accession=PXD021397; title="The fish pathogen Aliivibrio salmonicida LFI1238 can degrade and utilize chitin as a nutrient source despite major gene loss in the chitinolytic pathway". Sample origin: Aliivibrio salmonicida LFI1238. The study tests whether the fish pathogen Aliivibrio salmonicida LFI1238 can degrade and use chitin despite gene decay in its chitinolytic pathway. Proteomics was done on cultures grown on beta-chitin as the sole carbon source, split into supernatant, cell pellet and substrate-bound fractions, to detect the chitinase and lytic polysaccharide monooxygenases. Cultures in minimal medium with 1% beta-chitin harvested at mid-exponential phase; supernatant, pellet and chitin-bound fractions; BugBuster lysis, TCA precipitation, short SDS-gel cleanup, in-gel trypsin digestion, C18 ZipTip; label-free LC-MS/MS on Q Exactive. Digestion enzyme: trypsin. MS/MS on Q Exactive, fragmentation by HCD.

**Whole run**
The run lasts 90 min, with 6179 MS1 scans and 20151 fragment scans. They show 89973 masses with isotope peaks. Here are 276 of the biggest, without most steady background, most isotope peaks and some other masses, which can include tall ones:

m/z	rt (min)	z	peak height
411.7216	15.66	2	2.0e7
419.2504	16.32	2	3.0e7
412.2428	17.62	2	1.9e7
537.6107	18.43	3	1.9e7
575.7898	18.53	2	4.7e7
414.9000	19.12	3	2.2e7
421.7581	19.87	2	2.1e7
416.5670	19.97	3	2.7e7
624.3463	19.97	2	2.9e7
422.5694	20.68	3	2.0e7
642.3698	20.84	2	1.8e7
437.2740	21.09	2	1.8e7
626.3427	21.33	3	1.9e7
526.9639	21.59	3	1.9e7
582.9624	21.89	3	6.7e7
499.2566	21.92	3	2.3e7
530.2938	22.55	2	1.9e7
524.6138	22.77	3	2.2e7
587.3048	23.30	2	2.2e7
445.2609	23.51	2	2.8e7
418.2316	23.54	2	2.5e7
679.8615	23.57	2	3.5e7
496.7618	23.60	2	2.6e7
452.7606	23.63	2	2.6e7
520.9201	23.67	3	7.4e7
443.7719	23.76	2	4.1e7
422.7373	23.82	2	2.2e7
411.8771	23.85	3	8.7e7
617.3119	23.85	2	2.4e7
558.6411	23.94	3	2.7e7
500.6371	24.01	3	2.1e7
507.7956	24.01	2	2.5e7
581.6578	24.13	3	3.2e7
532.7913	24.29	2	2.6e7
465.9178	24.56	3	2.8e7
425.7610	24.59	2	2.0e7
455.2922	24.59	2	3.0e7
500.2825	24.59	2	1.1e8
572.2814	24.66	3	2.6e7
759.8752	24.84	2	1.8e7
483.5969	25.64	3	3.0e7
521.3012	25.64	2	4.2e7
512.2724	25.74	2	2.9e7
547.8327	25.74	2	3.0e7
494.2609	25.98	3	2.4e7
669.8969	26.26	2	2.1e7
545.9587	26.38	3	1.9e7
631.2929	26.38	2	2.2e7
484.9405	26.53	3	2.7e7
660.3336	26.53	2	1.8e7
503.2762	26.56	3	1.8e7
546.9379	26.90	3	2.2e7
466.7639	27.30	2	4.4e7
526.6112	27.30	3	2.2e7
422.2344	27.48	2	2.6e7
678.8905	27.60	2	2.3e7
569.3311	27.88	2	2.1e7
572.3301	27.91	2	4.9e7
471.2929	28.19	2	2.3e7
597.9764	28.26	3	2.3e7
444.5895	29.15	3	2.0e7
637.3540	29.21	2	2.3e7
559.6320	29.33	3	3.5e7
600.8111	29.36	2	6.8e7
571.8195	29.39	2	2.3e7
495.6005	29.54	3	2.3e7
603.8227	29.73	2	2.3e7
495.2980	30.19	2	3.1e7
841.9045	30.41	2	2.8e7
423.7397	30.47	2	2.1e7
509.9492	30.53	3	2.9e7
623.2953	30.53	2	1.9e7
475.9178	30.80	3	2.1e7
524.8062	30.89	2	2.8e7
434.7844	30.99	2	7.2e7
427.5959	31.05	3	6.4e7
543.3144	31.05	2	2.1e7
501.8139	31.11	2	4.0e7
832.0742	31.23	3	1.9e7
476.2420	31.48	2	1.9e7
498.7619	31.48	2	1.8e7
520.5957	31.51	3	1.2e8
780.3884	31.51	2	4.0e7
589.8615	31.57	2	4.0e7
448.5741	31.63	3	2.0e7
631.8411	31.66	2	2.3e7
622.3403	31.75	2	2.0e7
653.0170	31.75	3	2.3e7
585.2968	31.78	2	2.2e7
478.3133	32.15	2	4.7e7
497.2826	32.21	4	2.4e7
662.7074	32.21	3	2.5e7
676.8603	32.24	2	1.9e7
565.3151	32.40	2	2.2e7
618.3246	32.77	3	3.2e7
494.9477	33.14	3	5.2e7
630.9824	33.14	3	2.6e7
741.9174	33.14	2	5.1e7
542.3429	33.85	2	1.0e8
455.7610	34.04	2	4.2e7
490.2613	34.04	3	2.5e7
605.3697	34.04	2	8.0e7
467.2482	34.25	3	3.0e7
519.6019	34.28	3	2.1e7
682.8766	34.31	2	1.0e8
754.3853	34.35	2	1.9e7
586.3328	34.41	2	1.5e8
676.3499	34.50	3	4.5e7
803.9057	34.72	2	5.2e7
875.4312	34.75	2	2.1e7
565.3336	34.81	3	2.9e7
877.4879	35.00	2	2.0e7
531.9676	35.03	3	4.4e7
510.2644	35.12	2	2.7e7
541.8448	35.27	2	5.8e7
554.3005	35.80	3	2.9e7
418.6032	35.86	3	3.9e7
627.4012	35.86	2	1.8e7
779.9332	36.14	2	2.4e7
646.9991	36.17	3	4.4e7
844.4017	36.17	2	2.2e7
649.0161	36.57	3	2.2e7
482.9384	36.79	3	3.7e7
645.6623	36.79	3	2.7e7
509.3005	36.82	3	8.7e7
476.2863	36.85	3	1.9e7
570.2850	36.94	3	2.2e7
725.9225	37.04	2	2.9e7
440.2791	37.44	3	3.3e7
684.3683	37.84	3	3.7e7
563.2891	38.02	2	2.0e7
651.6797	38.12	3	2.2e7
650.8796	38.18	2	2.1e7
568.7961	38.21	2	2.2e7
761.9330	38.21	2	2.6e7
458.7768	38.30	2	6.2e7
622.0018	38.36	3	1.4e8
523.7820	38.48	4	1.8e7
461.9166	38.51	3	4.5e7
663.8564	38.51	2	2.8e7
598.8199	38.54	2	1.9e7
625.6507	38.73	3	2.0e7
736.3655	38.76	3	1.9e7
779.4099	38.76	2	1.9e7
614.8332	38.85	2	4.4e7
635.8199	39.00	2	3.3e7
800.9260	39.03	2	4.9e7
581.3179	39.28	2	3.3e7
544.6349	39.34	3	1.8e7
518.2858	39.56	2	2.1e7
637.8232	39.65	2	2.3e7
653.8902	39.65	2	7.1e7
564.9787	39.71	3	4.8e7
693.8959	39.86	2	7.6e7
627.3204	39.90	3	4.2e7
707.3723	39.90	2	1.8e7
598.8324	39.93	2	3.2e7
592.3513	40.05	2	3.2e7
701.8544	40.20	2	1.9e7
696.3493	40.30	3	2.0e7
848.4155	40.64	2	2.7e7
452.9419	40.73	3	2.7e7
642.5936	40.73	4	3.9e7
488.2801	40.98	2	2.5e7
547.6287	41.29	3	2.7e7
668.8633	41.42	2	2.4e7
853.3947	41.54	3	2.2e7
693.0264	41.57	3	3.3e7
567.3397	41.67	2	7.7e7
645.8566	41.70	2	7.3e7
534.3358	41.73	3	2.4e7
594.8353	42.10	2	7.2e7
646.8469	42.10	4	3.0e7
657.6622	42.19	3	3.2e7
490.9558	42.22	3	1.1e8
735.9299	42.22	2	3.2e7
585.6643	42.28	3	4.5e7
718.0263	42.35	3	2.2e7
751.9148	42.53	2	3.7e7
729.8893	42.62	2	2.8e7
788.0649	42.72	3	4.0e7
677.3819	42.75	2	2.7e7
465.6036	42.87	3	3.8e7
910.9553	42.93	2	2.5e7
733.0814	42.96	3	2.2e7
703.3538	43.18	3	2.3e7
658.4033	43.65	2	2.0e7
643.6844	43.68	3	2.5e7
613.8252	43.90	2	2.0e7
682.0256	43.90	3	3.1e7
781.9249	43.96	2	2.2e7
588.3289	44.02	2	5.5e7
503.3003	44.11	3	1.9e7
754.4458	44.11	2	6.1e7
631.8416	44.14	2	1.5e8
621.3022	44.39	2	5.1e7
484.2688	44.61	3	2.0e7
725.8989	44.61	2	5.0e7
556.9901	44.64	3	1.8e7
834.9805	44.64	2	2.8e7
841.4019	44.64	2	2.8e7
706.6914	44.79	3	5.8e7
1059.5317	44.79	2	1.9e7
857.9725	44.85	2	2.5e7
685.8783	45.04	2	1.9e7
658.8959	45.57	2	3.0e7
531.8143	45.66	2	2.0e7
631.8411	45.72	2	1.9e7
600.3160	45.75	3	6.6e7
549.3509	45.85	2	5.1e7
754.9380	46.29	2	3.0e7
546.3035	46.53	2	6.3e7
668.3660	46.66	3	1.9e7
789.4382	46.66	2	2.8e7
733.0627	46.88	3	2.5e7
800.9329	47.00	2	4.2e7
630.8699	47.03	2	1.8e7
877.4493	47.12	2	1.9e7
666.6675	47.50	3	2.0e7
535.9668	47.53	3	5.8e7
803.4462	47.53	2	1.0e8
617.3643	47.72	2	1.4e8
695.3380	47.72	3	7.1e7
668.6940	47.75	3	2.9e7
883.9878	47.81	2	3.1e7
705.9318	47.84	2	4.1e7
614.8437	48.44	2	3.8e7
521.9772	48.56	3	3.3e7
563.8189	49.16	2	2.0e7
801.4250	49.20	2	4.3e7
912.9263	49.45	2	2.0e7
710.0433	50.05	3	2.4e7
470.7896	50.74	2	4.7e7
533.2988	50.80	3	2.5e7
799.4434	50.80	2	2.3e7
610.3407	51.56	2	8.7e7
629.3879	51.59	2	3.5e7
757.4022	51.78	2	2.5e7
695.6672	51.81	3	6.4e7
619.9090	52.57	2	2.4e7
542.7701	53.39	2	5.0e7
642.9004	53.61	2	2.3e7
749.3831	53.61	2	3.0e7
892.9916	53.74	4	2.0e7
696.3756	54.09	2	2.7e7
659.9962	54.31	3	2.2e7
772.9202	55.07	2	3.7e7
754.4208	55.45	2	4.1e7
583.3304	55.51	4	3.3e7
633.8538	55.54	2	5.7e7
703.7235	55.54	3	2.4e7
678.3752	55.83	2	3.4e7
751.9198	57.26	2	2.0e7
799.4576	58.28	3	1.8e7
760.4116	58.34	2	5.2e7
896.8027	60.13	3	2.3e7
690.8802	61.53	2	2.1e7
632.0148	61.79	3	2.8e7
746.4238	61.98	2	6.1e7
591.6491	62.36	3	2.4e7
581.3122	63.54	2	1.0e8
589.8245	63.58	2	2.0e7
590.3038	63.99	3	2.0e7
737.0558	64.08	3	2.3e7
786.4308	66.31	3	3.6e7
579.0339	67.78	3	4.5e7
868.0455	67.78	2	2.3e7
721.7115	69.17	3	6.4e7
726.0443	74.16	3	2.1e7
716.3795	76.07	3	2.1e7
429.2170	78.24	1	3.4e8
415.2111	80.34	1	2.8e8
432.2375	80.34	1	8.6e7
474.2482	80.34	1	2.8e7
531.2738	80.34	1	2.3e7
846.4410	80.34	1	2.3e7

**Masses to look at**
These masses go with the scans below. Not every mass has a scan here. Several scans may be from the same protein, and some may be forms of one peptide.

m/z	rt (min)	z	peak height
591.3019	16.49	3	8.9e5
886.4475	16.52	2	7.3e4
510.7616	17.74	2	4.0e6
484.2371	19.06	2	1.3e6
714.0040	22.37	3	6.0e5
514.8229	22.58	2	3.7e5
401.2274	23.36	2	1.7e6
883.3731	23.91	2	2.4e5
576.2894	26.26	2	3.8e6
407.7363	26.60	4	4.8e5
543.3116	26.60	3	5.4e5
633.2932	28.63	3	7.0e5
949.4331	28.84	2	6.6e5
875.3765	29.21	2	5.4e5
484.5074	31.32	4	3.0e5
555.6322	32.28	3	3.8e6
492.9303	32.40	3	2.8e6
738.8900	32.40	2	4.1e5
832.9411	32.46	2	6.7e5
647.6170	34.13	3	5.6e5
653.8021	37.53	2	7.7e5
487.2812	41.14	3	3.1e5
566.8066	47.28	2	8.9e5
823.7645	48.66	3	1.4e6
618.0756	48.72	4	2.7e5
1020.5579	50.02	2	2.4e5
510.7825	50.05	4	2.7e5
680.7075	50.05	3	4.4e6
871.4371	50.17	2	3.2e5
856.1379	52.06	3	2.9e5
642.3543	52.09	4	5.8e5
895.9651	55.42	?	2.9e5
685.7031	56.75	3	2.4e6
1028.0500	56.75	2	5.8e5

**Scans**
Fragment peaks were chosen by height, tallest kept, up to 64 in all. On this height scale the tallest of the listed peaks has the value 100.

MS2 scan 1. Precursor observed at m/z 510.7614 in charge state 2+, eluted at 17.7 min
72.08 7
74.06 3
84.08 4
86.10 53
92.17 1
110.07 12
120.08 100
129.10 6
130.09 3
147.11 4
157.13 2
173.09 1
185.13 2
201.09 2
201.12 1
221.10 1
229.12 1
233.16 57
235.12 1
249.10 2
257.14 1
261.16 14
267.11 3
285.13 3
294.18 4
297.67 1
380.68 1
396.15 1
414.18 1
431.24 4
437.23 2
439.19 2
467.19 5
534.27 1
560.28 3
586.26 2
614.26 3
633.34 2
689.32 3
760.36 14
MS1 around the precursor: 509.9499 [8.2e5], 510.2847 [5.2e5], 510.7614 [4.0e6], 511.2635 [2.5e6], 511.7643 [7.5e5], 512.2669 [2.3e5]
Proposed peptide: FLAEEHFK (almost certain, 99%)
Marked peaks: {"Imm-K-NH3": 84.08, "Imm-L/I": 86.10, "Imm-H": 110.07, "Imm-F": 120.08, "y1-H2O": 129.10, "y1-NH3": 130.09, "y1": 147.11, "internal LA-CO": 157.13, "internal AE-CO": 173.09, "internal LA": 185.13, "internal AE": 201.09, "a2": 233.16, "internal EH-H2O": 249.10, "internal HF-CO": 257.14, "b2": 261.16, "internal EH": 267.11, "internal HF": 285.13, "y2": 294.18, "y6(2+)": 380.68, "internal EEH": 396.15, "internal EHF": 414.18, "y3": 431.24, "y7(2+)": 437.23, "internal AEEH": 467.19, "y4": 560.28, "y5": 689.32, "y6": 760.36}

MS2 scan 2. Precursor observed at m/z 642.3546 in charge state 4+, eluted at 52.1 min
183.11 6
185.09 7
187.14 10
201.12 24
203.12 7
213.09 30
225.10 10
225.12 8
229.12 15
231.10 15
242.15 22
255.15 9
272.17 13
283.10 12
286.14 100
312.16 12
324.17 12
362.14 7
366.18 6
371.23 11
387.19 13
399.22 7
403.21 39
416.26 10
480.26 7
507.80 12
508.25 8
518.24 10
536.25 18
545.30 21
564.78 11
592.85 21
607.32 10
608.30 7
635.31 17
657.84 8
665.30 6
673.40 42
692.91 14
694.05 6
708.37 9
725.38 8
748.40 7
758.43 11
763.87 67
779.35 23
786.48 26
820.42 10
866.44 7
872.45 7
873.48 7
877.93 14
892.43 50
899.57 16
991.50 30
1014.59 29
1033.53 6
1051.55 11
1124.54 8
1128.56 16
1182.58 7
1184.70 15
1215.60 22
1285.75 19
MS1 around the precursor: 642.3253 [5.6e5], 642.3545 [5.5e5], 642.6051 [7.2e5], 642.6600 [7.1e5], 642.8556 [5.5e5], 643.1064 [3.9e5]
Proposed peptide: IQVEHTITEMVTGIDLIKEQLR (almost certain, 99%)
Marked peaks: {"b2-NH3": 225.12, "b2": 242.15, "internal GID": 286.14, "internal TEM": 362.14, "internal VEH": 366.18, "internal IKE": 371.23, "internal TGID": 387.19, "internal GIDL": 399.22, "y3": 416.26, "y8(2+)": 507.80, "y4": 545.30, "y10(2+)": 592.85, "b5": 607.32, "y5": 673.40, "y12(2+)": 692.91, "b6": 708.37, "y13(2+)": 758.43, "y6": 786.48, "y15(2+)": 873.48, "y7": 899.57, "y8": 1014.59, "b9-H2O": 1033.53, "b9": 1051.55, "b10": 1182.58, "y10": 1184.70, "y11": 1285.75}

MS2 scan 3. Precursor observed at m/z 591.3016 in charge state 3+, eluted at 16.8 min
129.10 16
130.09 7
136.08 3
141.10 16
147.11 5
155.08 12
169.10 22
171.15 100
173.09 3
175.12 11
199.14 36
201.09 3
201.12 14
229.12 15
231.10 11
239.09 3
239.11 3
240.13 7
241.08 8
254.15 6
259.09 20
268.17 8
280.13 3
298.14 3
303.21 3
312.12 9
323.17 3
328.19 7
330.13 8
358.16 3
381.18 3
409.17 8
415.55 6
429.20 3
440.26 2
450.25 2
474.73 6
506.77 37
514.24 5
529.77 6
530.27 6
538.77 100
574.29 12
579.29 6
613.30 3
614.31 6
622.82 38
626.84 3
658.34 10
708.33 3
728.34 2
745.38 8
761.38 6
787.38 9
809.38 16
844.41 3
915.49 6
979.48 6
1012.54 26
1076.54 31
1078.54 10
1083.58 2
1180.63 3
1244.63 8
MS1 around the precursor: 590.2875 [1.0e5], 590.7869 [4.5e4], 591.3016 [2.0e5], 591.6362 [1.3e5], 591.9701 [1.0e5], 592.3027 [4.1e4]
Proposed peptide: VVEEAPAPGITEEM(ox)RK (almost certain, 99%)
Marked peaks: {"y1-H2O": 129.10, "y1-NH3": 130.09, "internal AP-CO": 141.10, "y1": 147.11, "internal PG": 155.08, "internal AP": 169.10, "a2": 171.15, "internal EA-CO": 173.09, "b2": 199.14, "internal EA": 201.09, "internal VE-CO": 201.12, "internal VE": 229.12, "internal TE": 231.10, "internal APA": 240.13, "internal EE-H2O": 241.08, "internal EE": 259.09, "internal PGI": 268.17, "internal EAP-H2O": 280.13, "internal EAP": 298.14, "y2": 303.21, "internal EEA-H2O": 312.12, "internal PAPG": 323.17, "b3": 328.19, "internal EEA": 330.13, "internal VEE": 358.16, "internal VEEA": 429.20, "y3": 450.25, "y9-CH4SO(2+)": 506.77, "y9-H2O(2+)": 529.77, "y9-H2O(2+) isotope": 530.27, "y9(2+)": 538.77, "y10(2+)": 574.29, "y4": 579.29, "y11(2+)": 622.82, "y12(2+)": 658.34, "y5": 708.33, "y6-CH4SO": 745.38, "y14(2+)": 787.38, "y6": 809.38, "y8-CH4SO": 915.49, "y8": 979.48, "y9-CH4SO": 1012.54, "y9": 1076.54, "y10-CH4SO": 1083.58, "y11-CH4SO": 1180.63, "y11": 1244.63}

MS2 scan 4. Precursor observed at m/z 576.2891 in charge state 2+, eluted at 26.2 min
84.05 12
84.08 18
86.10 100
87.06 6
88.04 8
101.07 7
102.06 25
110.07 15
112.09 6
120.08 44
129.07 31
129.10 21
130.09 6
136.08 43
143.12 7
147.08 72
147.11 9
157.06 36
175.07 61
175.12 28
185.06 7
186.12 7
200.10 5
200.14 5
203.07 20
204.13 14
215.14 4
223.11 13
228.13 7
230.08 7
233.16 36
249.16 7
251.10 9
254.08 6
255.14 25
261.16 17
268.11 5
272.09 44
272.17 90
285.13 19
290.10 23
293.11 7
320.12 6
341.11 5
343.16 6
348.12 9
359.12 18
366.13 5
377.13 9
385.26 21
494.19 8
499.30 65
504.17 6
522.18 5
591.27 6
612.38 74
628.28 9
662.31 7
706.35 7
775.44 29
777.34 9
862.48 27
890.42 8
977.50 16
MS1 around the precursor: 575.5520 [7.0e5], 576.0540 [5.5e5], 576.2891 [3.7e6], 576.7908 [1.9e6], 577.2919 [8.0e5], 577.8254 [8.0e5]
Proposed peptide: SSDSYLNIPR (almost certain, 99%)
Marked peaks: {"Imm-L/I": 86.10, "Imm-N": 87.06, "Imm-D": 88.04, "Imm-R-NH3": 112.09, "Imm-Y": 136.08, "a2": 147.08, "b2-H2O": 157.06, "b2": 175.07, "y1": 175.12, "internal SD-H2O": 185.06, "internal LN-CO": 200.14, "internal SD": 203.07, "internal SY-CO": 223.11, "internal LN": 228.13, "internal SY": 251.10, "y2-NH3": 255.14, "b3-H2O": 272.09, "y2": 272.17, "b3": 290.10, "internal DSY-H2O": 348.12, "b4-H2O": 359.12, "internal DSY": 366.13, "b4": 377.13, "y3": 385.26, "y4": 499.30, "b5-H2O": 522.18, "y5": 612.38, "y6": 775.44, "y7": 862.48, "y8": 977.50}

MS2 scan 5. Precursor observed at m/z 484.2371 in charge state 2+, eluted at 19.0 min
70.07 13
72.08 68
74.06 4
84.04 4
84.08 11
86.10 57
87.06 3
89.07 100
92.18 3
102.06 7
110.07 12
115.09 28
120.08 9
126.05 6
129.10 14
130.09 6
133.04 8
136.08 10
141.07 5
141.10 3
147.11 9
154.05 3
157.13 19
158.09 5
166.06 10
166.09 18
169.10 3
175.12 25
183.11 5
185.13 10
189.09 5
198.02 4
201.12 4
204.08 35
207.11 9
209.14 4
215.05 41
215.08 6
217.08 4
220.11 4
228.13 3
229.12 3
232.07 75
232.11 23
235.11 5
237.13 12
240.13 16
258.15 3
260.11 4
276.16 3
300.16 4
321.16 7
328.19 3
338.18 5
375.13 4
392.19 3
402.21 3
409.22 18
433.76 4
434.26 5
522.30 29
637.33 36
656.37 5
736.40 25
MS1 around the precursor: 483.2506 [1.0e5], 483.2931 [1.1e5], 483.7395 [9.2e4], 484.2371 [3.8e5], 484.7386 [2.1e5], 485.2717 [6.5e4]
Proposed peptide: AC(cam)VDIAYR (almost certain, 99%)
Marked peaks: {"Imm-V": 72.08, "Imm-L/I": 86.10, "Imm-C(cam)": 133.04, "Imm-Y": 136.08, "internal IA-CO": 157.13, "y1-NH3": 158.09, "y1": 175.12, "internal IA": 185.13, "internal DI-CO": 201.12, "a2": 204.08, "internal AY-CO": 207.11, "internal DI": 229.12, "b2": 232.07, "internal C(cam)V-CO": 232.11, "internal AY": 235.11, "internal C(cam)V": 260.11, "internal DIA": 300.16, "y2-NH3": 321.16, "internal VDI": 328.19, "y2": 338.18, "internal C(cam)VD": 375.13, "y3-NH3": 392.19, "y3": 409.22, "y4": 522.30, "y5": 637.33, "y6": 736.40}

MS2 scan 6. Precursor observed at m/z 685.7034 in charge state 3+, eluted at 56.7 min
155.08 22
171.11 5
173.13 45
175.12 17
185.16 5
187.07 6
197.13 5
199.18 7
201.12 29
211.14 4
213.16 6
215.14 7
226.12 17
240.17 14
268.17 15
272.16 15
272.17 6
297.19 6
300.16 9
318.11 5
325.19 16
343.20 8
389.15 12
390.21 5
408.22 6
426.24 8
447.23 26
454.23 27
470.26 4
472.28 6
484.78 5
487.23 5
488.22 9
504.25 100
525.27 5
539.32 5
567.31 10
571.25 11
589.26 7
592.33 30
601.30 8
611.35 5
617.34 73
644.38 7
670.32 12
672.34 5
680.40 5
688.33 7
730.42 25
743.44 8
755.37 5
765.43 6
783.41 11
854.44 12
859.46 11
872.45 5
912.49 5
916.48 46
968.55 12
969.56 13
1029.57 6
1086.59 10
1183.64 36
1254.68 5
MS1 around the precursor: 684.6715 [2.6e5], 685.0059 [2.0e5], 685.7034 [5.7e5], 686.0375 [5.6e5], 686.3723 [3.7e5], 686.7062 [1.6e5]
Proposed peptide: TVAAMDVLAPGIGEIIGGSQR (almost certain, 99%)
Marked peaks: {"internal PG": 155.08, "internal VA": 171.11, "a2": 173.13, "y1": 175.12, "internal VL-CO": 185.16, "internal GE": 187.07, "b2": 201.12, "internal VL": 213.16, "internal APG": 226.12, "internal PGI": 268.17, "b3": 272.16, "internal IGE": 300.16, "internal AMD": 318.11, "b4-H2O": 325.19, "b4": 343.20, "internal AAMD": 389.15, "y3": 390.21, "y4": 447.23, "internal PGIGE": 454.23, "y5-NH3": 487.23, "y5": 504.25, "internal PGIGEI": 567.31, "b6-H2O": 571.25, "b6": 589.26, "y12(2+)": 592.33, "y6": 617.34, "b7-H2O": 670.32, "b7": 688.33, "y7": 730.42, "b8-H2O": 783.41, "b9-H2O": 854.44, "y8": 859.46, "y9": 916.48, "y10": 1029.57, "y11": 1086.59, "y12": 1183.64, "y13": 1254.68}

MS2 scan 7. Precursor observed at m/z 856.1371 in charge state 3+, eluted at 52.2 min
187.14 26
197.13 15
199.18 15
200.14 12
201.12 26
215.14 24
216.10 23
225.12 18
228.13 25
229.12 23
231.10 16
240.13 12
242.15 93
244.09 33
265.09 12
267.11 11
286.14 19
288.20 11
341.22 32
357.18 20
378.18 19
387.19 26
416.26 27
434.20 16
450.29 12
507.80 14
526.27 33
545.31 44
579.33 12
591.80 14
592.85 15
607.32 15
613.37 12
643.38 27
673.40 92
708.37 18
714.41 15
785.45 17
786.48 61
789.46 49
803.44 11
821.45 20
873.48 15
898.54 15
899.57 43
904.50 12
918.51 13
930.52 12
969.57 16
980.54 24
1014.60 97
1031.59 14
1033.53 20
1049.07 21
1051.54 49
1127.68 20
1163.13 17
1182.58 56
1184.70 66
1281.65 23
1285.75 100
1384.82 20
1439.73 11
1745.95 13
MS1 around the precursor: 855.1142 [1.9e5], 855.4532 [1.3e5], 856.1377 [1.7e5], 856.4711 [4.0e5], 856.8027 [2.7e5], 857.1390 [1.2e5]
The same neutral mass as scan 2, at another charge and at about the same time. The peaks in common include scan 2's y6, y7, y8, y8(2+), y10, y10(2+), y11 and y15(2+).
Proposed peptide: IQVEHTITEMVTGIDLIKEQLR (almost certain, 99%)
Marked peaks: {"internal TI-CO": 187.14, "internal TI-H2O": 197.13, "internal QV-CO": 200.14, "internal VT": 201.12, "internal TI": 215.14, "b2-NH3": 225.12, "internal QV": 228.13, "internal VE": 229.12, "internal TE": 231.10, "b2": 242.15, "internal EH": 267.11, "internal GID": 286.14, "y2": 288.20, "b3": 341.22, "internal QVE": 357.18, "internal TGID": 387.19, "y3": 416.26, "y7(2+)": 450.29, "y8(2+)": 507.80, "b9(2+)": 526.27, "y4": 545.31, "a5": 579.33, "b10(2+)": 591.80, "y10(2+)": 592.85, "b5": 607.32, "y11(2+)": 643.38, "y5": 673.40, "b6": 708.37, "y6": 786.48, "b7-H2O": 803.44, "b7": 821.45, "y15(2+)": 873.48, "y7": 899.57, "b8-H2O": 904.50, "y17(2+)": 980.54, "y8": 1014.60, "b9-H2O": 1033.53, "y18(2+)": 1049.07, "b9": 1051.54, "y9": 1127.68, "y20(2+)": 1163.13, "b10": 1182.58, "y10": 1184.70, "b11": 1281.65, "y11": 1285.75, "y12": 1384.82, "b13": 1439.73, "y15": 1745.95}

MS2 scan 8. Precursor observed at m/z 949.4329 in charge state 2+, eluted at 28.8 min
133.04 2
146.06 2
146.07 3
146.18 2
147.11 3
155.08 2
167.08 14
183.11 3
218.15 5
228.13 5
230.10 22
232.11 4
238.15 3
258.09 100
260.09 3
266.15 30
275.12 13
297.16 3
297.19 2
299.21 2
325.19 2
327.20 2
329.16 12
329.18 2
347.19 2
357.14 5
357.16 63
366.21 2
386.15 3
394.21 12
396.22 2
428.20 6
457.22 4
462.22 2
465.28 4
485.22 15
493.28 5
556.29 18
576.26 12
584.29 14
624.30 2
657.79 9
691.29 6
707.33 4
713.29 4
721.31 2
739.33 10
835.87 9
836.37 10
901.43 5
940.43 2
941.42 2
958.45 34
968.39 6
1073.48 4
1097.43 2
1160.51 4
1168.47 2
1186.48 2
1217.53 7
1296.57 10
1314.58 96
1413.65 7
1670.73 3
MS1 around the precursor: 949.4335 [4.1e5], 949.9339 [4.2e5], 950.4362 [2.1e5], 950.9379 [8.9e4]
Proposed peptide: AGVPC(cam)VPGSDGPLDNDEAK (almost certain, 99%)
Marked peaks: {"Imm-C(cam)": 133.04, "y1": 147.11, "internal PG": 155.08, "y2": 218.15, "b3": 228.13, "internal PC(cam)-CO": 230.10, "internal PC(cam)": 258.09, "internal GSD": 260.09, "a4": 297.19, "b4": 325.19, "y3-H2O": 329.18, "y3": 347.19, "internal PGSD": 357.14, "internal VPC(cam)": 357.16, "a5": 457.22, "y4": 462.22, "b5": 485.22, "a6": 556.29, "y5": 576.26, "b6": 584.29, "y13(2+)": 657.79, "y6": 691.29, "y14(2+)": 707.33, "y16(2+)": 835.87, "y16(2+) isotope": 836.37, "y8": 901.43, "y9-NH3": 941.42, "y9": 958.45, "y10": 1073.48, "y11": 1160.51, "y12": 1217.53, "y13-H2O": 1296.57, "y13": 1314.58, "y14": 1413.65, "y16": 1670.73}

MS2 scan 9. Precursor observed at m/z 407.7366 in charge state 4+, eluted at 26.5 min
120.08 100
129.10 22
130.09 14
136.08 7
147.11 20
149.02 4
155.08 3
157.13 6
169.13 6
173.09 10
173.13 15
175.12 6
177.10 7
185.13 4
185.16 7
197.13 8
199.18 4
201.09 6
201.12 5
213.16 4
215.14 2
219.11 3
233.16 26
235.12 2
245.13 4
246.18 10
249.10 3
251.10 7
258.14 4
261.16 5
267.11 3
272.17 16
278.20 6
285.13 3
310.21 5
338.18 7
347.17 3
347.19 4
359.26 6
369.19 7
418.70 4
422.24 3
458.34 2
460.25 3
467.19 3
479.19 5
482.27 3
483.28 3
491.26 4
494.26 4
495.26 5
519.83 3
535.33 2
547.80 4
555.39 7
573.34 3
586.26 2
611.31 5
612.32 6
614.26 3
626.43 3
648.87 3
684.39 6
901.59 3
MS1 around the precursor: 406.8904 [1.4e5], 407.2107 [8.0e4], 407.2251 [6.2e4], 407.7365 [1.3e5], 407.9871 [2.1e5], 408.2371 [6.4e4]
Relative to scan 1, this peptide measures about 607.41 Da heavier. The peaks in common include that scan's b2 and y1. Shifted by that mass, divided by the ion's charge: scan 1's y2 to 901.59 (y8 here), y6(2+) to 684.39 (y12(2+) here).
Proposed peptide: FLAEEHFKAPVIVK (almost certain, 99%)
Marked peaks: {"Imm-F": 120.08, "y1-H2O": 129.10, "y1-NH3": 130.09, "y1": 147.11, "internal LA-CO": 157.13, "internal PV-CO": 169.13, "internal AE-CO": 173.09, "internal LA": 185.13, "internal VI-CO": 185.16, "internal PV": 197.13, "internal AE": 201.09, "internal VI": 213.16, "a2": 233.16, "y2": 246.18, "internal EH-H2O": 249.10, "b2": 261.16, "internal EH": 267.11, "y5(2+)": 278.20, "internal HF": 285.13, "internal PVI": 310.21, "y3": 359.26, "y4": 458.34, "internal AEEH": 467.19, "y9(2+)": 519.83, "y5": 555.39, "y6": 626.43, "y11(2+)": 648.87, "y12(2+)": 684.39, "y8": 901.59}
Probably mixed in: RPDLEIFAEK, 3+, precursor 406.56. Ions: y3 347.19, b3 369.19, b4 482.27, y4 494.26, b5 611.31

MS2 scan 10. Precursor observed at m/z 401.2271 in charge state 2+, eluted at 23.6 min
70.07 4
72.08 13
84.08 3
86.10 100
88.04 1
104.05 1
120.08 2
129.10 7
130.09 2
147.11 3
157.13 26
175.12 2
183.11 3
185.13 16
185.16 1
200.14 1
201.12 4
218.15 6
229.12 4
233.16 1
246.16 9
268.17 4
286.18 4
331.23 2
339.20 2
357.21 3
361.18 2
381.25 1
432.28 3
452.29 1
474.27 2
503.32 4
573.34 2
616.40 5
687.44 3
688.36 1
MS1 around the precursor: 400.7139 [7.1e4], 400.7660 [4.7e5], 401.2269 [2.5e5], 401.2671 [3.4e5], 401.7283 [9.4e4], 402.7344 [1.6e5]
Proposed peptide: LDVLDAR (almost certain, 99%)
Marked peaks: {"Imm-V": 72.08, "Imm-L/I": 86.10, "Imm-D": 88.04, "y1": 175.12, "a2": 201.12, "b2": 229.12, "y2": 246.16, "y3": 361.18, "y4": 474.27, "y5": 573.34, "y6": 688.36}
Probably mixed in: LALATIAK, 2+, precursor 400.77. Ions: y1 147.11, b2 185.13, y2 218.15, y3 331.23, y4 432.28, y5 503.32, y6 616.40, y7 687.44

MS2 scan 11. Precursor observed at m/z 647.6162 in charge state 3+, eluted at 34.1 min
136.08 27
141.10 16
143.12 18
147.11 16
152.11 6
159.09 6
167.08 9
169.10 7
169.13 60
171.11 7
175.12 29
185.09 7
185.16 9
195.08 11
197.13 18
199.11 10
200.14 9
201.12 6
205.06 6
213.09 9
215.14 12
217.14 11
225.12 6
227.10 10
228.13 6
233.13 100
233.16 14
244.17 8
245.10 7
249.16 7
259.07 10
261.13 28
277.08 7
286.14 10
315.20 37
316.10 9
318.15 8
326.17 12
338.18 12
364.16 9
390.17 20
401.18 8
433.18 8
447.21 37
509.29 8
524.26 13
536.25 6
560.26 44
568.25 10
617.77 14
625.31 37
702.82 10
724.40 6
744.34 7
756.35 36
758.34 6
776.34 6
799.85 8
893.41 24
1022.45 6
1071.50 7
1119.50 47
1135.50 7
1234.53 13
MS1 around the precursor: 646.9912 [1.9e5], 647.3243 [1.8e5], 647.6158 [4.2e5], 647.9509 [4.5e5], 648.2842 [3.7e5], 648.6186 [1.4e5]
Proposed peptide: M(ox)IEM(ox)GIDPEHMTWYR (almost certain, 99%)
Marked peaks: {"Imm-Y": 136.08, "internal GI-CO": 143.12, "Imm-W": 159.09, "internal GI": 171.11, "y1": 175.12, "internal DP-CO": 185.09, "b2-CH4SO": 197.13, "internal PE-CO": 199.11, "internal M(ox)G": 205.06, "internal DP": 213.09, "internal PE": 227.10, "a2": 233.13, "internal EM(ox)-H2O": 259.07, "b2": 261.13, "internal EM(ox)": 277.08, "internal GID": 286.14, "internal M(ox)GI": 318.15, "b3-CH4SO": 326.17, "y2": 338.18, "internal PEH": 364.16, "b3": 390.17, "internal M(ox)GID": 433.18, "y6(2+)": 447.21, "y3": 524.26, "y8(2+)": 560.26, "y9(2+)": 617.77, "y4": 625.31, "y11(2+)": 702.82, "y12-CH4SO(2+)": 744.34, "y5": 756.35, "y12(2+)": 776.34, "y6": 893.41, "y7": 1022.45, "y8": 1119.50, "y9": 1234.53}

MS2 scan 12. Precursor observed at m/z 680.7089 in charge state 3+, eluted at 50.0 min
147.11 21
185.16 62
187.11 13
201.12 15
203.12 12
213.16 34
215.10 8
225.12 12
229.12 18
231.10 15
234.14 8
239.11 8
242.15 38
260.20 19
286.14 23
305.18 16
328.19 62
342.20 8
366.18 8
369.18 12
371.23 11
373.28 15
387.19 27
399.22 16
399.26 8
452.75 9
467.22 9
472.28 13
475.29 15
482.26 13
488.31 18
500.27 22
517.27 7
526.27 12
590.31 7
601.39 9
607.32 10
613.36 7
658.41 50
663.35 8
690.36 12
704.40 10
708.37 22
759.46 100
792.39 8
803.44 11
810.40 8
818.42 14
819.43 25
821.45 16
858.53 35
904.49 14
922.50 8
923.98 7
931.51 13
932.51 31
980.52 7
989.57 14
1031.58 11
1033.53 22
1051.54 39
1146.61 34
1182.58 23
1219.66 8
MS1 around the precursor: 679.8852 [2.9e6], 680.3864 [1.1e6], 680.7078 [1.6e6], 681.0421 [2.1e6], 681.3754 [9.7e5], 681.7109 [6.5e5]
Against scan 2, the neutral mass is about 526.28 Da lighter. Shared peaks include scan 2's b2, b5, b6, b9 and b10. Shifted by that mass: that scan's y5 to 147.11 (y1 here), y6 to 260.20 (y2 here), y7 to 373.28 (y3 here), y8 to 488.31 (y4 here), y10 to 658.41 (y6 here).
Proposed peptide: IQVEHTITEMVTGIDLIK (almost certain, 99%)
Marked peaks: {"y1": 147.11, "internal VT": 201.12, "b2-NH3": 225.12, "internal VE": 229.12, "internal TE": 231.10, "internal HT": 239.11, "b2": 242.15, "y2": 260.20, "internal GID": 286.14, "internal IDL": 342.20, "internal VEH": 366.18, "y7-H2O(2+)": 371.23, "y3": 373.28, "internal TGID": 387.19, "internal GIDL": 399.22, "b8-H2O(2+)": 452.75, "internal VEHT": 467.22, "y4": 488.31, "b9-H2O(2+)": 517.27, "b9(2+)": 526.27, "y5": 601.39, "b5": 607.32, "y6": 658.41, "b6-H2O": 690.36, "b6": 708.37, "y7": 759.46, "b7-H2O": 803.44, "b7": 821.45, "y8": 858.53, "b8-H2O": 904.49, "b8": 922.50, "y9": 989.57, "b9-H2O": 1033.53, "b9": 1051.54, "b10": 1182.58, "y11": 1219.66}
Probably mixed in: VLDVLDLDGIASK, 2+, precursor 679.38. Ions: b2 213.16, y2 234.14, y3 305.18, b3 328.19, y5 475.29, y6 590.31, y8 818.42, y9 931.51

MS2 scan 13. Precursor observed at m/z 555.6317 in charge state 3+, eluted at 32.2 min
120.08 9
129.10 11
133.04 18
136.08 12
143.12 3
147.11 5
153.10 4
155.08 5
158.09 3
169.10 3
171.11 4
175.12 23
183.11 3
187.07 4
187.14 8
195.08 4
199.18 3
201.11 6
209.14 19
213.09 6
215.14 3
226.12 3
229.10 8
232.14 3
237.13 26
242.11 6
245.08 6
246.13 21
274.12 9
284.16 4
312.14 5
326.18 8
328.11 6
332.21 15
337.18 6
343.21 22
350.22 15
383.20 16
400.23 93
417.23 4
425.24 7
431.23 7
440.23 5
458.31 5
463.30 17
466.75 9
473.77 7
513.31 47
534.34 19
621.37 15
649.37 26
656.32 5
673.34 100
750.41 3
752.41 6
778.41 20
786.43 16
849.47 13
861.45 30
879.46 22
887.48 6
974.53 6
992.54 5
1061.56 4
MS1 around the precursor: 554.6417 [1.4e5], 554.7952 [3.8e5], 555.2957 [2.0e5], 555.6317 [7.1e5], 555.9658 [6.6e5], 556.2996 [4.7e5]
Proposed peptide: HVLLADETIC(cam)IGPAR (almost certain, 99%)
Marked peaks: {"Imm-C(cam)": 133.04, "internal IG-CO": 143.12, "internal GP": 155.08, "y1-NH3": 158.09, "internal PA": 169.10, "internal IG": 171.11, "y1": 175.12, "internal AD": 187.07, "internal TI-CO": 187.14, "a2": 209.14, "internal TI": 215.14, "internal GPA": 226.12, "b2": 237.13, "internal DE": 245.08, "internal IC(cam)-CO": 246.13, "internal IC(cam)": 274.12, "y3-NH3": 326.18, "b3-H2O": 332.21, "y6(2+)": 337.18, "y3": 343.21, "b3": 350.22, "y4-NH3": 383.20, "y4": 400.23, "b8-H2O(2+)": 431.23, "b8(2+)": 440.23, "b4": 463.30, "y5": 513.31, "b5": 534.34, "b6": 649.37, "y6-NH3": 656.32, "y6": 673.34, "a7": 750.41, "b7": 778.41, "y7": 786.43, "b8-H2O": 861.45, "b8": 879.46, "y8": 887.48, "b9-H2O": 974.53, "b9": 992.54}
Probably mixed in: ASTPMYLLGR, 2+, precursor 554.80. Ions: y2 232.14, y4 458.31, y5 621.37, y6 752.41, y7 849.47

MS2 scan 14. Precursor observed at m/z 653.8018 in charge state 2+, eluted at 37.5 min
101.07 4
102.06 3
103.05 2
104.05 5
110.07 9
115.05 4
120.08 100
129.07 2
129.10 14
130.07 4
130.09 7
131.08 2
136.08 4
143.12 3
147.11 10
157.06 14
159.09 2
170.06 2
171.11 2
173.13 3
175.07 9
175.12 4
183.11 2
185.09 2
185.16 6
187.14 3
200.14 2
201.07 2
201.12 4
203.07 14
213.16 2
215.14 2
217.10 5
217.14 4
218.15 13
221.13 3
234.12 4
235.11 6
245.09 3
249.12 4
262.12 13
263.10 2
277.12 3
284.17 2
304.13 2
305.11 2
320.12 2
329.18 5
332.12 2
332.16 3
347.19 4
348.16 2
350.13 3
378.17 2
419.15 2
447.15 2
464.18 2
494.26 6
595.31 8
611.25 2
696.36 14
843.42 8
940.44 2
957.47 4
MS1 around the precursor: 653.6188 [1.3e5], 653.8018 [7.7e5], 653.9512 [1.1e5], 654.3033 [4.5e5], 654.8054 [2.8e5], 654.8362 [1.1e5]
Proposed peptide: SDFNFTTFEAK (almost certain, 99%)
Marked peaks: {"Imm-E": 102.06, "Imm-F": 120.08, "y1-H2O": 129.10, "y1-NH3": 130.09, "y1": 147.11, "a2": 175.07, "y2-H2O": 200.14, "y2-NH3": 201.12, "b2": 203.07, "y2": 218.15, "internal FT-CO": 221.13, "internal FN-CO": 234.12, "internal DF-CO": 235.11, "internal FT": 249.12, "internal FN": 262.12, "internal DF": 263.10, "internal FE": 277.12, "y3-H2O": 329.18, "b3-H2O": 332.12, "y3": 347.19, "internal FEA": 348.16, "b3": 350.13, "internal TFE": 378.17, "b4-NH3": 447.15, "b4": 464.18, "y4": 494.26, "y5": 595.31, "b5": 611.25, "y6": 696.36, "y7": 843.42, "y8-NH3": 940.44, "y8": 957.47}

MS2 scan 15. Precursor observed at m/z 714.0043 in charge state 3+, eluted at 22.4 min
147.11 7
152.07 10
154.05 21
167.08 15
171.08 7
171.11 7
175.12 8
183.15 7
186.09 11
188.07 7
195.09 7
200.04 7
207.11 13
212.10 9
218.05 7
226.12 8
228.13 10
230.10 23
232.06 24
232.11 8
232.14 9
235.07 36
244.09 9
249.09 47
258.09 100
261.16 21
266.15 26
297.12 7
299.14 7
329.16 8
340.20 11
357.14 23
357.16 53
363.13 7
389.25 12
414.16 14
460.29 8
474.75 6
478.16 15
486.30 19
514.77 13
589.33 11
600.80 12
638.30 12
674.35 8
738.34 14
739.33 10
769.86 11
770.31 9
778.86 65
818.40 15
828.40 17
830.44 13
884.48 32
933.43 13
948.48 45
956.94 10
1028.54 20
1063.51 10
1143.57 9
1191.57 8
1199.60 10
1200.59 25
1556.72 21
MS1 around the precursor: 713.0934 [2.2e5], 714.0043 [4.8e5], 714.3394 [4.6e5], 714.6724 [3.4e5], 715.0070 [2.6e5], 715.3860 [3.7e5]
Compared with scan 8, the neutral mass is about 242.14 Da heavier. The peaks in common include scan 8's b3 and y1. Shifted by that mass: that scan's y2 to 460.29 (y4 here), y3 to 589.33 (y5 here), y5 to 818.40 (y7 here), y6 to 933.43 (y8 here), y8 to 1143.57 (y10 here).
Proposed peptide: AGVPC(cam)VPGSDGPLDNDEAKNK (almost certain, 99%)
Marked peaks: {"y1": 147.11, "b3": 228.13, "y2": 261.16, "internal PGSD": 357.14, "internal VPC(cam)": 357.16, "y3": 389.25, "internal PGSDG": 414.16, "y4": 460.29, "y5": 589.33, "y11(2+)": 600.80, "y18(3+)": 638.30, "y15-H2O(2+)": 769.86, "y15(2+)": 778.86, "y7": 818.40, "y16(2+)": 828.40, "y8": 933.43, "y18(2+)": 956.94, "y10": 1143.57, "y11": 1200.59, "y15": 1556.72}
Probably mixed in: SM(ox)QDPISDM(ox)LTR, 2+, precursor 713.32. Ions: y1 175.12, b2 235.07, b3 363.13, b4 478.16, y6 738.34, y8 948.48, y9 1063.51, y10 1191.57

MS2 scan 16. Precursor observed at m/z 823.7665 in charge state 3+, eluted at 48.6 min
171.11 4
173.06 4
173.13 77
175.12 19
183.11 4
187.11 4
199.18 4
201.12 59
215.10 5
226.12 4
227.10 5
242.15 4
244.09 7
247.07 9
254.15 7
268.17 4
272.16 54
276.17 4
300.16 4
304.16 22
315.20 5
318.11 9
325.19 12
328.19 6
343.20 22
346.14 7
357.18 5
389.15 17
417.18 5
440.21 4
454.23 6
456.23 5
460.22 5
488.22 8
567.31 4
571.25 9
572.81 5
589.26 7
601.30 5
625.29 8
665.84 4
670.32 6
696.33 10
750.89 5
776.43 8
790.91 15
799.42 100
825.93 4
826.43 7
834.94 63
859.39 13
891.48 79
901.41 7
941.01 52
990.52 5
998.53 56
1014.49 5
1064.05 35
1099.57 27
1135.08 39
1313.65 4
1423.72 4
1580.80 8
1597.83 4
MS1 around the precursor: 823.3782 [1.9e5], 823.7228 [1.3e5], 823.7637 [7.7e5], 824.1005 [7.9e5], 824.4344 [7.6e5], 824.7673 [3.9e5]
Relative to scan 6, the neutral mass is about 414.19 Da heavier. Recurring here: scan 6's b2, b3, b4, b6 and y1. Moved by the same mass, divided by the ion's charge: that scan's y12 to 1597.83 (y15 here), y12(2+) to 799.42 (y15(2+) here).
Proposed peptide: TVAAMDVLAPGIGEIIGGSQREER (almost certain, 99%)
Marked peaks: {"internal VA": 171.11, "a2": 173.13, "y1": 175.12, "b2-H2O": 183.11, "internal DV-CO": 187.11, "b2": 201.12, "internal DV": 215.10, "internal APG": 226.12, "internal VAA": 242.15, "internal MD": 247.07, "b3-H2O": 254.15, "internal PGI": 268.17, "b3": 272.16, "internal IGE": 300.16, "y2": 304.16, "a4": 315.20, "internal AMD": 318.11, "b4-H2O": 325.19, "internal DVL": 328.19, "b4": 343.20, "internal MDV": 346.14, "internal GIGE": 357.18, "internal AAMD": 389.15, "internal AMDV": 417.18, "internal PGIGE": 454.23, "b5-H2O": 456.23, "internal PGIGEI": 567.31, "b6-H2O": 571.25, "y10(2+)": 572.81, "b6": 589.26, "y12(2+)": 665.84, "b7-H2O": 670.32, "y14(2+)": 750.89, "y15-NH3(2+)": 790.91, "y15(2+)": 799.42, "y16-H2O(2+)": 825.93, "y16-H2O(2+) isotope": 826.43, "y16(2+)": 834.94, "y17(2+)": 891.48, "y8-NH3": 901.41, "y18(2+)": 941.01, "y19(2+)": 998.53, "y9-NH3": 1014.49, "y20(2+)": 1064.05, "y21(2+)": 1099.57, "y22(2+)": 1135.08, "y12-NH3": 1313.65, "y15-NH3": 1580.80, "y15": 1597.83}

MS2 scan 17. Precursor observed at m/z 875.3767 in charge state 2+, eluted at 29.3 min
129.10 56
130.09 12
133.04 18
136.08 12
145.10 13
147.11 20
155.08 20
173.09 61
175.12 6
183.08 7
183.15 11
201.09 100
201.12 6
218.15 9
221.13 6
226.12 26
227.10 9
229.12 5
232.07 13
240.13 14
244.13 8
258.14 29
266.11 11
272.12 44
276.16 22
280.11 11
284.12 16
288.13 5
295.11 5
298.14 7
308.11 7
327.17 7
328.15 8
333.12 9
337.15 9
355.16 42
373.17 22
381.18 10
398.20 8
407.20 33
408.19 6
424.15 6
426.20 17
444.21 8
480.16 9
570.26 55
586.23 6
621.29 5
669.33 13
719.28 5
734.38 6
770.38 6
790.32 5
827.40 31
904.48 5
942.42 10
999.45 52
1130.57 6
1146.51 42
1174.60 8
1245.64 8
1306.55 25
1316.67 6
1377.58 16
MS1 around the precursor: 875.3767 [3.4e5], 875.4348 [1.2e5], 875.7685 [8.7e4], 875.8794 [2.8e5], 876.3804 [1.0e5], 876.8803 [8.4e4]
Proposed peptide: AEATAC(cam)FGDGTVYMEK (almost certain, 99%)
Marked peaks: {"y1-H2O": 129.10, "y1-NH3": 130.09, "Imm-C(cam)": 133.04, "Imm-Y": 136.08, "y1": 147.11, "a2": 173.09, "b2-H2O": 183.08, "b2": 201.09, "internal TV": 201.12, "internal AC(cam)": 232.07, "a3": 244.13, "y2-H2O": 258.14, "b3": 272.12, "y2": 276.16, "internal C(cam)F-CO": 280.11, "internal YM": 295.11, "internal C(cam)F": 308.11, "internal TAC(cam)": 333.12, "b4-H2O": 355.16, "b4": 373.17, "y3": 407.20, "internal YME": 424.15, "b5-H2O": 426.20, "b5": 444.21, "internal C(cam)FGD": 480.16, "y4": 570.26, "b6-H2O": 586.23, "y5": 669.33, "y6": 770.38, "b8-H2O": 790.32, "y7": 827.40, "y8": 942.42, "y9": 999.45, "y10": 1146.51, "y11": 1306.55, "y12": 1377.58}

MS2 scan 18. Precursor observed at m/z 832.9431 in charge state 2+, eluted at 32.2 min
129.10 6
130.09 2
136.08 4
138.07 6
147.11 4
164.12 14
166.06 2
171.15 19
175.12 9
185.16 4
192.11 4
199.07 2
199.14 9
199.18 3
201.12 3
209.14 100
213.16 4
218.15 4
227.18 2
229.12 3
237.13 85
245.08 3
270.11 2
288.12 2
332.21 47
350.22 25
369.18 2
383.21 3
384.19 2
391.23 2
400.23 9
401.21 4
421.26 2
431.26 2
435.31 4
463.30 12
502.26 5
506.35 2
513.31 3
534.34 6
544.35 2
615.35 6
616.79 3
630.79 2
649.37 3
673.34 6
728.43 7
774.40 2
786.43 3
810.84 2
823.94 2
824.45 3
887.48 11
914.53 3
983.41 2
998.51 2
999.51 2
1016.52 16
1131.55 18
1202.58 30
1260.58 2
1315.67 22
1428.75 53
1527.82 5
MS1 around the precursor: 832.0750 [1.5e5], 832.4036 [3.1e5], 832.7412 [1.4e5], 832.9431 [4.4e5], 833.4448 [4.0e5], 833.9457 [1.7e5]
Same neutral mass as scan 13, in a different charge state and at about the same time. The peaks in common include scan 13's b5, b6, y1, y4, y5, y6, y7 and y8.
Proposed peptide: HVLLADETIC(cam)IGPAR (almost certain, 99%)
Marked peaks: {"y1": 175.12, "internal VL-CO": 185.16, "internal LL-CO": 199.18, "a2": 209.14, "internal VL": 213.16, "internal LL": 227.18, "b2": 237.13, "internal DE": 245.08, "b3-H2O": 332.21, "b3": 350.22, "y4-NH3": 383.21, "y4": 400.23, "a4": 435.31, "b4": 463.30, "a5": 506.35, "y5": 513.31, "b5": 534.34, "b6": 649.37, "y6": 673.34, "y7": 786.43, "parent-H2O(2+)": 823.94, "parent-H2O(2+) isotope": 824.45, "y8": 887.48, "y9-H2O": 998.51, "y9-H2O isotope": 999.51, "y9": 1016.52, "y10": 1131.55, "y11": 1202.58, "y12": 1315.67, "y13": 1428.75, "y14": 1527.82}

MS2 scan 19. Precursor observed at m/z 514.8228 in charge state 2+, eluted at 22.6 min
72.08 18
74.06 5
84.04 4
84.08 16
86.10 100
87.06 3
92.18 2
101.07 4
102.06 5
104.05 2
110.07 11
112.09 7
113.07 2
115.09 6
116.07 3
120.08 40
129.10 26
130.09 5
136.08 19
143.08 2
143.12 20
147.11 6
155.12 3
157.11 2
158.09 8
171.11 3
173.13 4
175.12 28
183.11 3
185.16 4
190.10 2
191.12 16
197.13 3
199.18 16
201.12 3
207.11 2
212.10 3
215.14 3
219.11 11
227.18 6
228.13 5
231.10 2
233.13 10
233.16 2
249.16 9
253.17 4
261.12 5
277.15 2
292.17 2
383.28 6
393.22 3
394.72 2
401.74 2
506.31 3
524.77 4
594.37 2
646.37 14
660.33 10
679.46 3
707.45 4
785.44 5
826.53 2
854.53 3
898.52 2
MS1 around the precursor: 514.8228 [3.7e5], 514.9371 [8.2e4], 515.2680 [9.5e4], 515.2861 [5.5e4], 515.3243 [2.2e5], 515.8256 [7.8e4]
Proposed peptide: ILRPNLFR (almost certain, 99%)
Marked peaks: {"Imm-L/I": 86.10, "Imm-N": 87.06, "Imm-R-NH3": 112.09, "Imm-F": 120.08, "y1-H2O": 157.11, "y1-NH3": 158.09, "y1": 175.12, "a2": 199.18, "internal PN": 212.10, "b2": 227.18, "internal NL": 228.13, "b3": 383.28, "y6-NH3(2+)": 393.22, "y6(2+)": 401.74, "parent-NH3(2+)": 506.31, "b5": 594.37, "y5": 646.37, "a6": 679.46, "b6": 707.45, "y6-NH3": 785.44, "a7": 826.53, "b7": 854.53, "y7-NH3": 898.52}

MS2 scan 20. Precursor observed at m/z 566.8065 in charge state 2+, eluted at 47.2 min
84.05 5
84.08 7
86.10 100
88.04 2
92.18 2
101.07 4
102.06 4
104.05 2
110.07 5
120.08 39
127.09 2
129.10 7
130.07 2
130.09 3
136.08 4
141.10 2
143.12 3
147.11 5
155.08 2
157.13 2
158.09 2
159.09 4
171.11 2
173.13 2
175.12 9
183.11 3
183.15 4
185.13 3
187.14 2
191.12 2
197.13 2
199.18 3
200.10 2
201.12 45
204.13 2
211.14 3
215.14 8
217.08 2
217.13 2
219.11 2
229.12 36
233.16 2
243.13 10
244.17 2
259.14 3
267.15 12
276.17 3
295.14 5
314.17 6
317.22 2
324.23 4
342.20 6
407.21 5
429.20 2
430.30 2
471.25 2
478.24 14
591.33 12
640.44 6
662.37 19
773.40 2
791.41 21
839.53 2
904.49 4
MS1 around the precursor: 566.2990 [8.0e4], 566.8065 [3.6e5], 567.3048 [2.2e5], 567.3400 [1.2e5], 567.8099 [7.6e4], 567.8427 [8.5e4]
Proposed peptide: DLIEAIAMTR (almost certain, 99%)
Marked peaks: {"Imm-E-H2O": 84.05, "Imm-L/I": 86.10, "a1": 88.04, "Imm-E": 102.06, "Imm-M": 104.05, "internal AI-CO": 157.13, "y1-NH3": 158.09, "y1": 175.12, "internal AI": 185.13, "a2": 201.12, "internal IE-CO": 215.14, "b2": 229.12, "internal IE": 243.13, "y2-NH3": 259.14, "y2": 276.17, "internal IEA": 314.17, "b3": 342.20, "y3": 407.21, "b4": 471.25, "y4": 478.24, "y5": 591.33, "y6": 662.37, "y7-H2O": 773.40, "y7": 791.41, "y8": 904.49}
Probably mixed in: FFAQPILLGK, 2+, precursor 567.34. Ions: y1 147.11, y2 204.13, b2 295.14, y3 317.22, y4 430.30, y6 640.44, y8 839.53

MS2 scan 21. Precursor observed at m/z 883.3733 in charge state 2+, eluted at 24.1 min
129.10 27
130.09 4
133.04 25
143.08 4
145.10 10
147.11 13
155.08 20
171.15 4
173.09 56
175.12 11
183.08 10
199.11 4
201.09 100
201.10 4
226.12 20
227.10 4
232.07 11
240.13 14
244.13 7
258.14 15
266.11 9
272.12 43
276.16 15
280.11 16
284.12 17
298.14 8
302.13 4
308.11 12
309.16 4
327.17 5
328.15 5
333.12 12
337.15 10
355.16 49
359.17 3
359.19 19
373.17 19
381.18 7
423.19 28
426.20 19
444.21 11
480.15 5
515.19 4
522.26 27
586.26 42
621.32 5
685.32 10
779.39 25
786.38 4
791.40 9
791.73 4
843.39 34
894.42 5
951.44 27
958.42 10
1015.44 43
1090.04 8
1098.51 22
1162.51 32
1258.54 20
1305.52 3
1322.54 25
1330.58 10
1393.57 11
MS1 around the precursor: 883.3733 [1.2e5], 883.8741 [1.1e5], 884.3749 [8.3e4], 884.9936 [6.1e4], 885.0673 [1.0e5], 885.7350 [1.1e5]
Compared with scan 17, the neutral mass is about 15.99 Da heavier. Recurring here: scan 17's b2, b3, b4, b5, y1 and y2. Shifted by that mass: scan 17's y3 to 423.19, y4 to 586.26, y5 to 685.32, y6 to 786.38, y7 to 843.39.
Proposed peptide: AEATAC(cam)FGDGTVYM(ox)EK (almost certain, 99%)
Marked peaks: {"y1-H2O": 129.10, "y1-NH3": 130.09, "Imm-C(cam)": 133.04, "y1": 147.11, "a2": 173.09, "b2-H2O": 183.08, "b2": 201.09, "internal AC(cam)": 232.07, "a3": 244.13, "y2-H2O": 258.14, "b3": 272.12, "y2": 276.16, "internal C(cam)F-CO": 280.11, "internal EAT-H2O": 284.12, "internal EAT": 302.13, "internal C(cam)F": 308.11, "internal TAC(cam)": 333.12, "b4-H2O": 355.16, "y3-CH4SO": 359.19, "b4": 373.17, "y3": 423.19, "b5-H2O": 426.20, "b5": 444.21, "internal C(cam)FGD": 480.15, "y4-CH4SO": 522.26, "y4": 586.26, "y5-CH4SO": 621.32, "y5": 685.32, "y7-CH4SO": 779.39, "y6": 786.38, "y7": 843.39, "y8-CH4SO": 894.42, "y9-CH4SO": 951.44, "y8": 958.42, "y9": 1015.44, "y10-CH4SO": 1098.51, "y10": 1162.51, "y11-CH4SO": 1258.54, "y11-NH3": 1305.52, "y11": 1322.54, "y12": 1393.57}

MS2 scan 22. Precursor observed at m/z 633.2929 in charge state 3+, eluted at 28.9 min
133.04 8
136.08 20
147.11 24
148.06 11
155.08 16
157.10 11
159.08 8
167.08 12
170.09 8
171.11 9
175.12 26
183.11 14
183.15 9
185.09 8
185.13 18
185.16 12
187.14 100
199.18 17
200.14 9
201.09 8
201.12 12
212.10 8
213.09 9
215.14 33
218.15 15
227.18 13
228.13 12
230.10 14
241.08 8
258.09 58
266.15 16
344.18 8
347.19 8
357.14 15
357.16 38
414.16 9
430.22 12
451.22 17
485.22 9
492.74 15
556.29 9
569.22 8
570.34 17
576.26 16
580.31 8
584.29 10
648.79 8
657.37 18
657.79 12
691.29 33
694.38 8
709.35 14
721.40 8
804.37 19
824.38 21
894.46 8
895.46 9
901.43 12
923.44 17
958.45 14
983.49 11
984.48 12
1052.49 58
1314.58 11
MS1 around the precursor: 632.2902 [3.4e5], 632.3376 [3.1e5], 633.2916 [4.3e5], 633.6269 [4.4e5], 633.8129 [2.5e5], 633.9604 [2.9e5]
Same neutral mass as scan 8, at another charge and at about the same time. Shared peaks include that scan's y2, y3, y5, y6, y8, y9, y13 and y13(2+).
Proposed peptide: AGVPC(cam)VPGSDGPLDNDEAK (almost certain, 99%)
Marked peaks: {"Imm-C(cam)": 133.04, "y1": 147.11, "a3": 200.14, "y2-NH3": 201.12, "y2": 218.15, "b3": 228.13, "y3": 347.19, "internal PGSD": 357.14, "internal VPC(cam)": 357.16, "internal PGSDG": 414.16, "y8(2+)": 451.22, "b5": 485.22, "a6": 556.29, "y5": 576.26, "b6": 584.29, "y13-H2O(2+)": 648.79, "y13(2+)": 657.79, "y6": 691.29, "y7": 804.37, "y8": 901.43, "y9": 958.45, "y13": 1314.58}

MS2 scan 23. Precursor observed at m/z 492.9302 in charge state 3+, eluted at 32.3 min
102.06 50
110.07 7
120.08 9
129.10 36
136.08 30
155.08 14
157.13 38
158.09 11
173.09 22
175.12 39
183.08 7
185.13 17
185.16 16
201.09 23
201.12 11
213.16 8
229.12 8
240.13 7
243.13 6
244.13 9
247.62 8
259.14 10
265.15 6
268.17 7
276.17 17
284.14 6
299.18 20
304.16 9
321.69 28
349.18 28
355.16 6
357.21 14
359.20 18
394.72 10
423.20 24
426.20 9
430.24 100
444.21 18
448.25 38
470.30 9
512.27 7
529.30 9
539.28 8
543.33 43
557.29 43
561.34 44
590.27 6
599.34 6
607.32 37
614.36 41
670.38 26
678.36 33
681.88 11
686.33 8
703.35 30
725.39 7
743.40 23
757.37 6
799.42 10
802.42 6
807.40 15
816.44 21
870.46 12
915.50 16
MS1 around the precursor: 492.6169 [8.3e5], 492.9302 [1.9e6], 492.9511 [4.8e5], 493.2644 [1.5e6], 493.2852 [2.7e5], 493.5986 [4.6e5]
Proposed peptide: AEKDLIEAIAM(ox)TR (almost certain, 99%)
Marked peaks: {"Imm-E": 102.06, "y1-NH3": 158.09, "a2": 173.09, "y1": 175.12, "b2-H2O": 183.08, "b2": 201.09, "y4(2+)": 247.62, "y2-NH3": 259.14, "y2": 276.17, "y5(2+)": 304.16, "internal KDL": 357.21, "y3-CH4SO": 359.20, "y3": 423.20, "b4-H2O": 426.20, "y4-CH4SO": 430.24, "b4": 444.21, "internal KDLI": 470.30, "a5": 529.30, "b5-H2O": 539.28, "y5-CH4SO": 543.33, "b5": 557.29, "y5": 607.32, "y6-CH4SO": 614.36, "b6": 670.38, "y6": 678.36, "y7-CH4SO": 743.40, "b7": 799.42, "y7": 807.40, "b8": 870.46}
Probably mixed in: IGNRFDLVLVSSR, 3+, precursor 492.62. Ions: y3 349.18, y4 448.25, y5 561.34, b6 703.35, b7 816.44, b8 915.50

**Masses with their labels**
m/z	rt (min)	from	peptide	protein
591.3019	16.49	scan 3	VVEEAPAPGITEEM(ox)RK	accC
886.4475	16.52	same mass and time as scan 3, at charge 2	VVEEAPAPGITEEM(ox)RK	accC
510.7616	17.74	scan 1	FLAEEHFK	asnS
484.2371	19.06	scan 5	AC(cam)VDIAYR	accC
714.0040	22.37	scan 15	AGVPC(cam)VPGSDGPLDNDEAKNK	accC
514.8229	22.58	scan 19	ILRPNLFR	lolA
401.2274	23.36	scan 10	LDVLDAR	asnS
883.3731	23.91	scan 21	AEATAC(cam)FGDGTVYM(ox)EK	accC
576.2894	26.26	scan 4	SSDSYLNIPR	accC
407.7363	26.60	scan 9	FLAEEHFKAPVIVK	asnS
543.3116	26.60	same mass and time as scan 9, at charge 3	FLAEEHFKAPVIVK	asnS
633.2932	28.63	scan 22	AGVPC(cam)VPGSDGPLDNDEAK	accC
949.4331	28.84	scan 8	AGVPC(cam)VPGSDGPLDNDEAK	accC
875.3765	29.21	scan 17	AEATAC(cam)FGDGTVYMEK	accC
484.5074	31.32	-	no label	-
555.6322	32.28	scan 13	HVLLADETIC(cam)IGPAR	accC
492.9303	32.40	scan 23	AEKDLIEAIAM(ox)TR	accC
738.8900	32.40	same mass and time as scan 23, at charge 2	AEKDLIEAIAM(ox)TR	accC
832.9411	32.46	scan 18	HVLLADETIC(cam)IGPAR	accC
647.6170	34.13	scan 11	M(ox)IEM(ox)GIDPEHMTWYR	asnS
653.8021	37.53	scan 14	SDFNFTTFEAK	lolA
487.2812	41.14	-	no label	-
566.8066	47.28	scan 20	DLIEAIAMTR	accC
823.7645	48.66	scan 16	TVAAMDVLAPGIGEIIGGSQREER	asnS
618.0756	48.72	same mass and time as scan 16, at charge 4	TVAAMDVLAPGIGEIIGGSQREER	asnS
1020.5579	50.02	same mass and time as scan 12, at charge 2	IQVEHTITEMVTGIDLIK	accC
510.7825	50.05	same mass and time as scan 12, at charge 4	IQVEHTITEMVTGIDLIK	accC
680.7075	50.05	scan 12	IQVEHTITEMVTGIDLIK	accC
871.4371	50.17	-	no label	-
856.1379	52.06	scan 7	IQVEHTITEMVTGIDLIKEQLR	accC
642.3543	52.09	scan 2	IQVEHTITEMVTGIDLIKEQLR	accC
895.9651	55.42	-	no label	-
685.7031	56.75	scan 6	TVAAMDVLAPGIGEIIGGSQR	asnS
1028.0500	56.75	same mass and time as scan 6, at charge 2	TVAAMDVLAPGIGEIIGGSQR	asnS

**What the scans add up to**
- Scans 1, 6, 9, 10, 11 and 16: 6 peptides of Asparagine--tRNA ligase (asnS, B6EKD0). These scans cover residues 344-357 and 376-421 of its 466 residues.
- Scans 2, 3, 4, 5, 7, 8, 12, 13, 15, 17, 18, 20, 21, 22 and 23: 11 peptides of Biotin carboxylase (accC, B6ENA2). These scans cover residues 41-65, 126-146, 174-202, 239-254, 263-270 and 293-314 of its 447 residues.
- Scans 14 and 19: 2 peptides of Outer-membrane lipoprotein carrier protein (lolA, B6ENN3). These scans cover residues 58-65 and 167-177 of its 198 residues.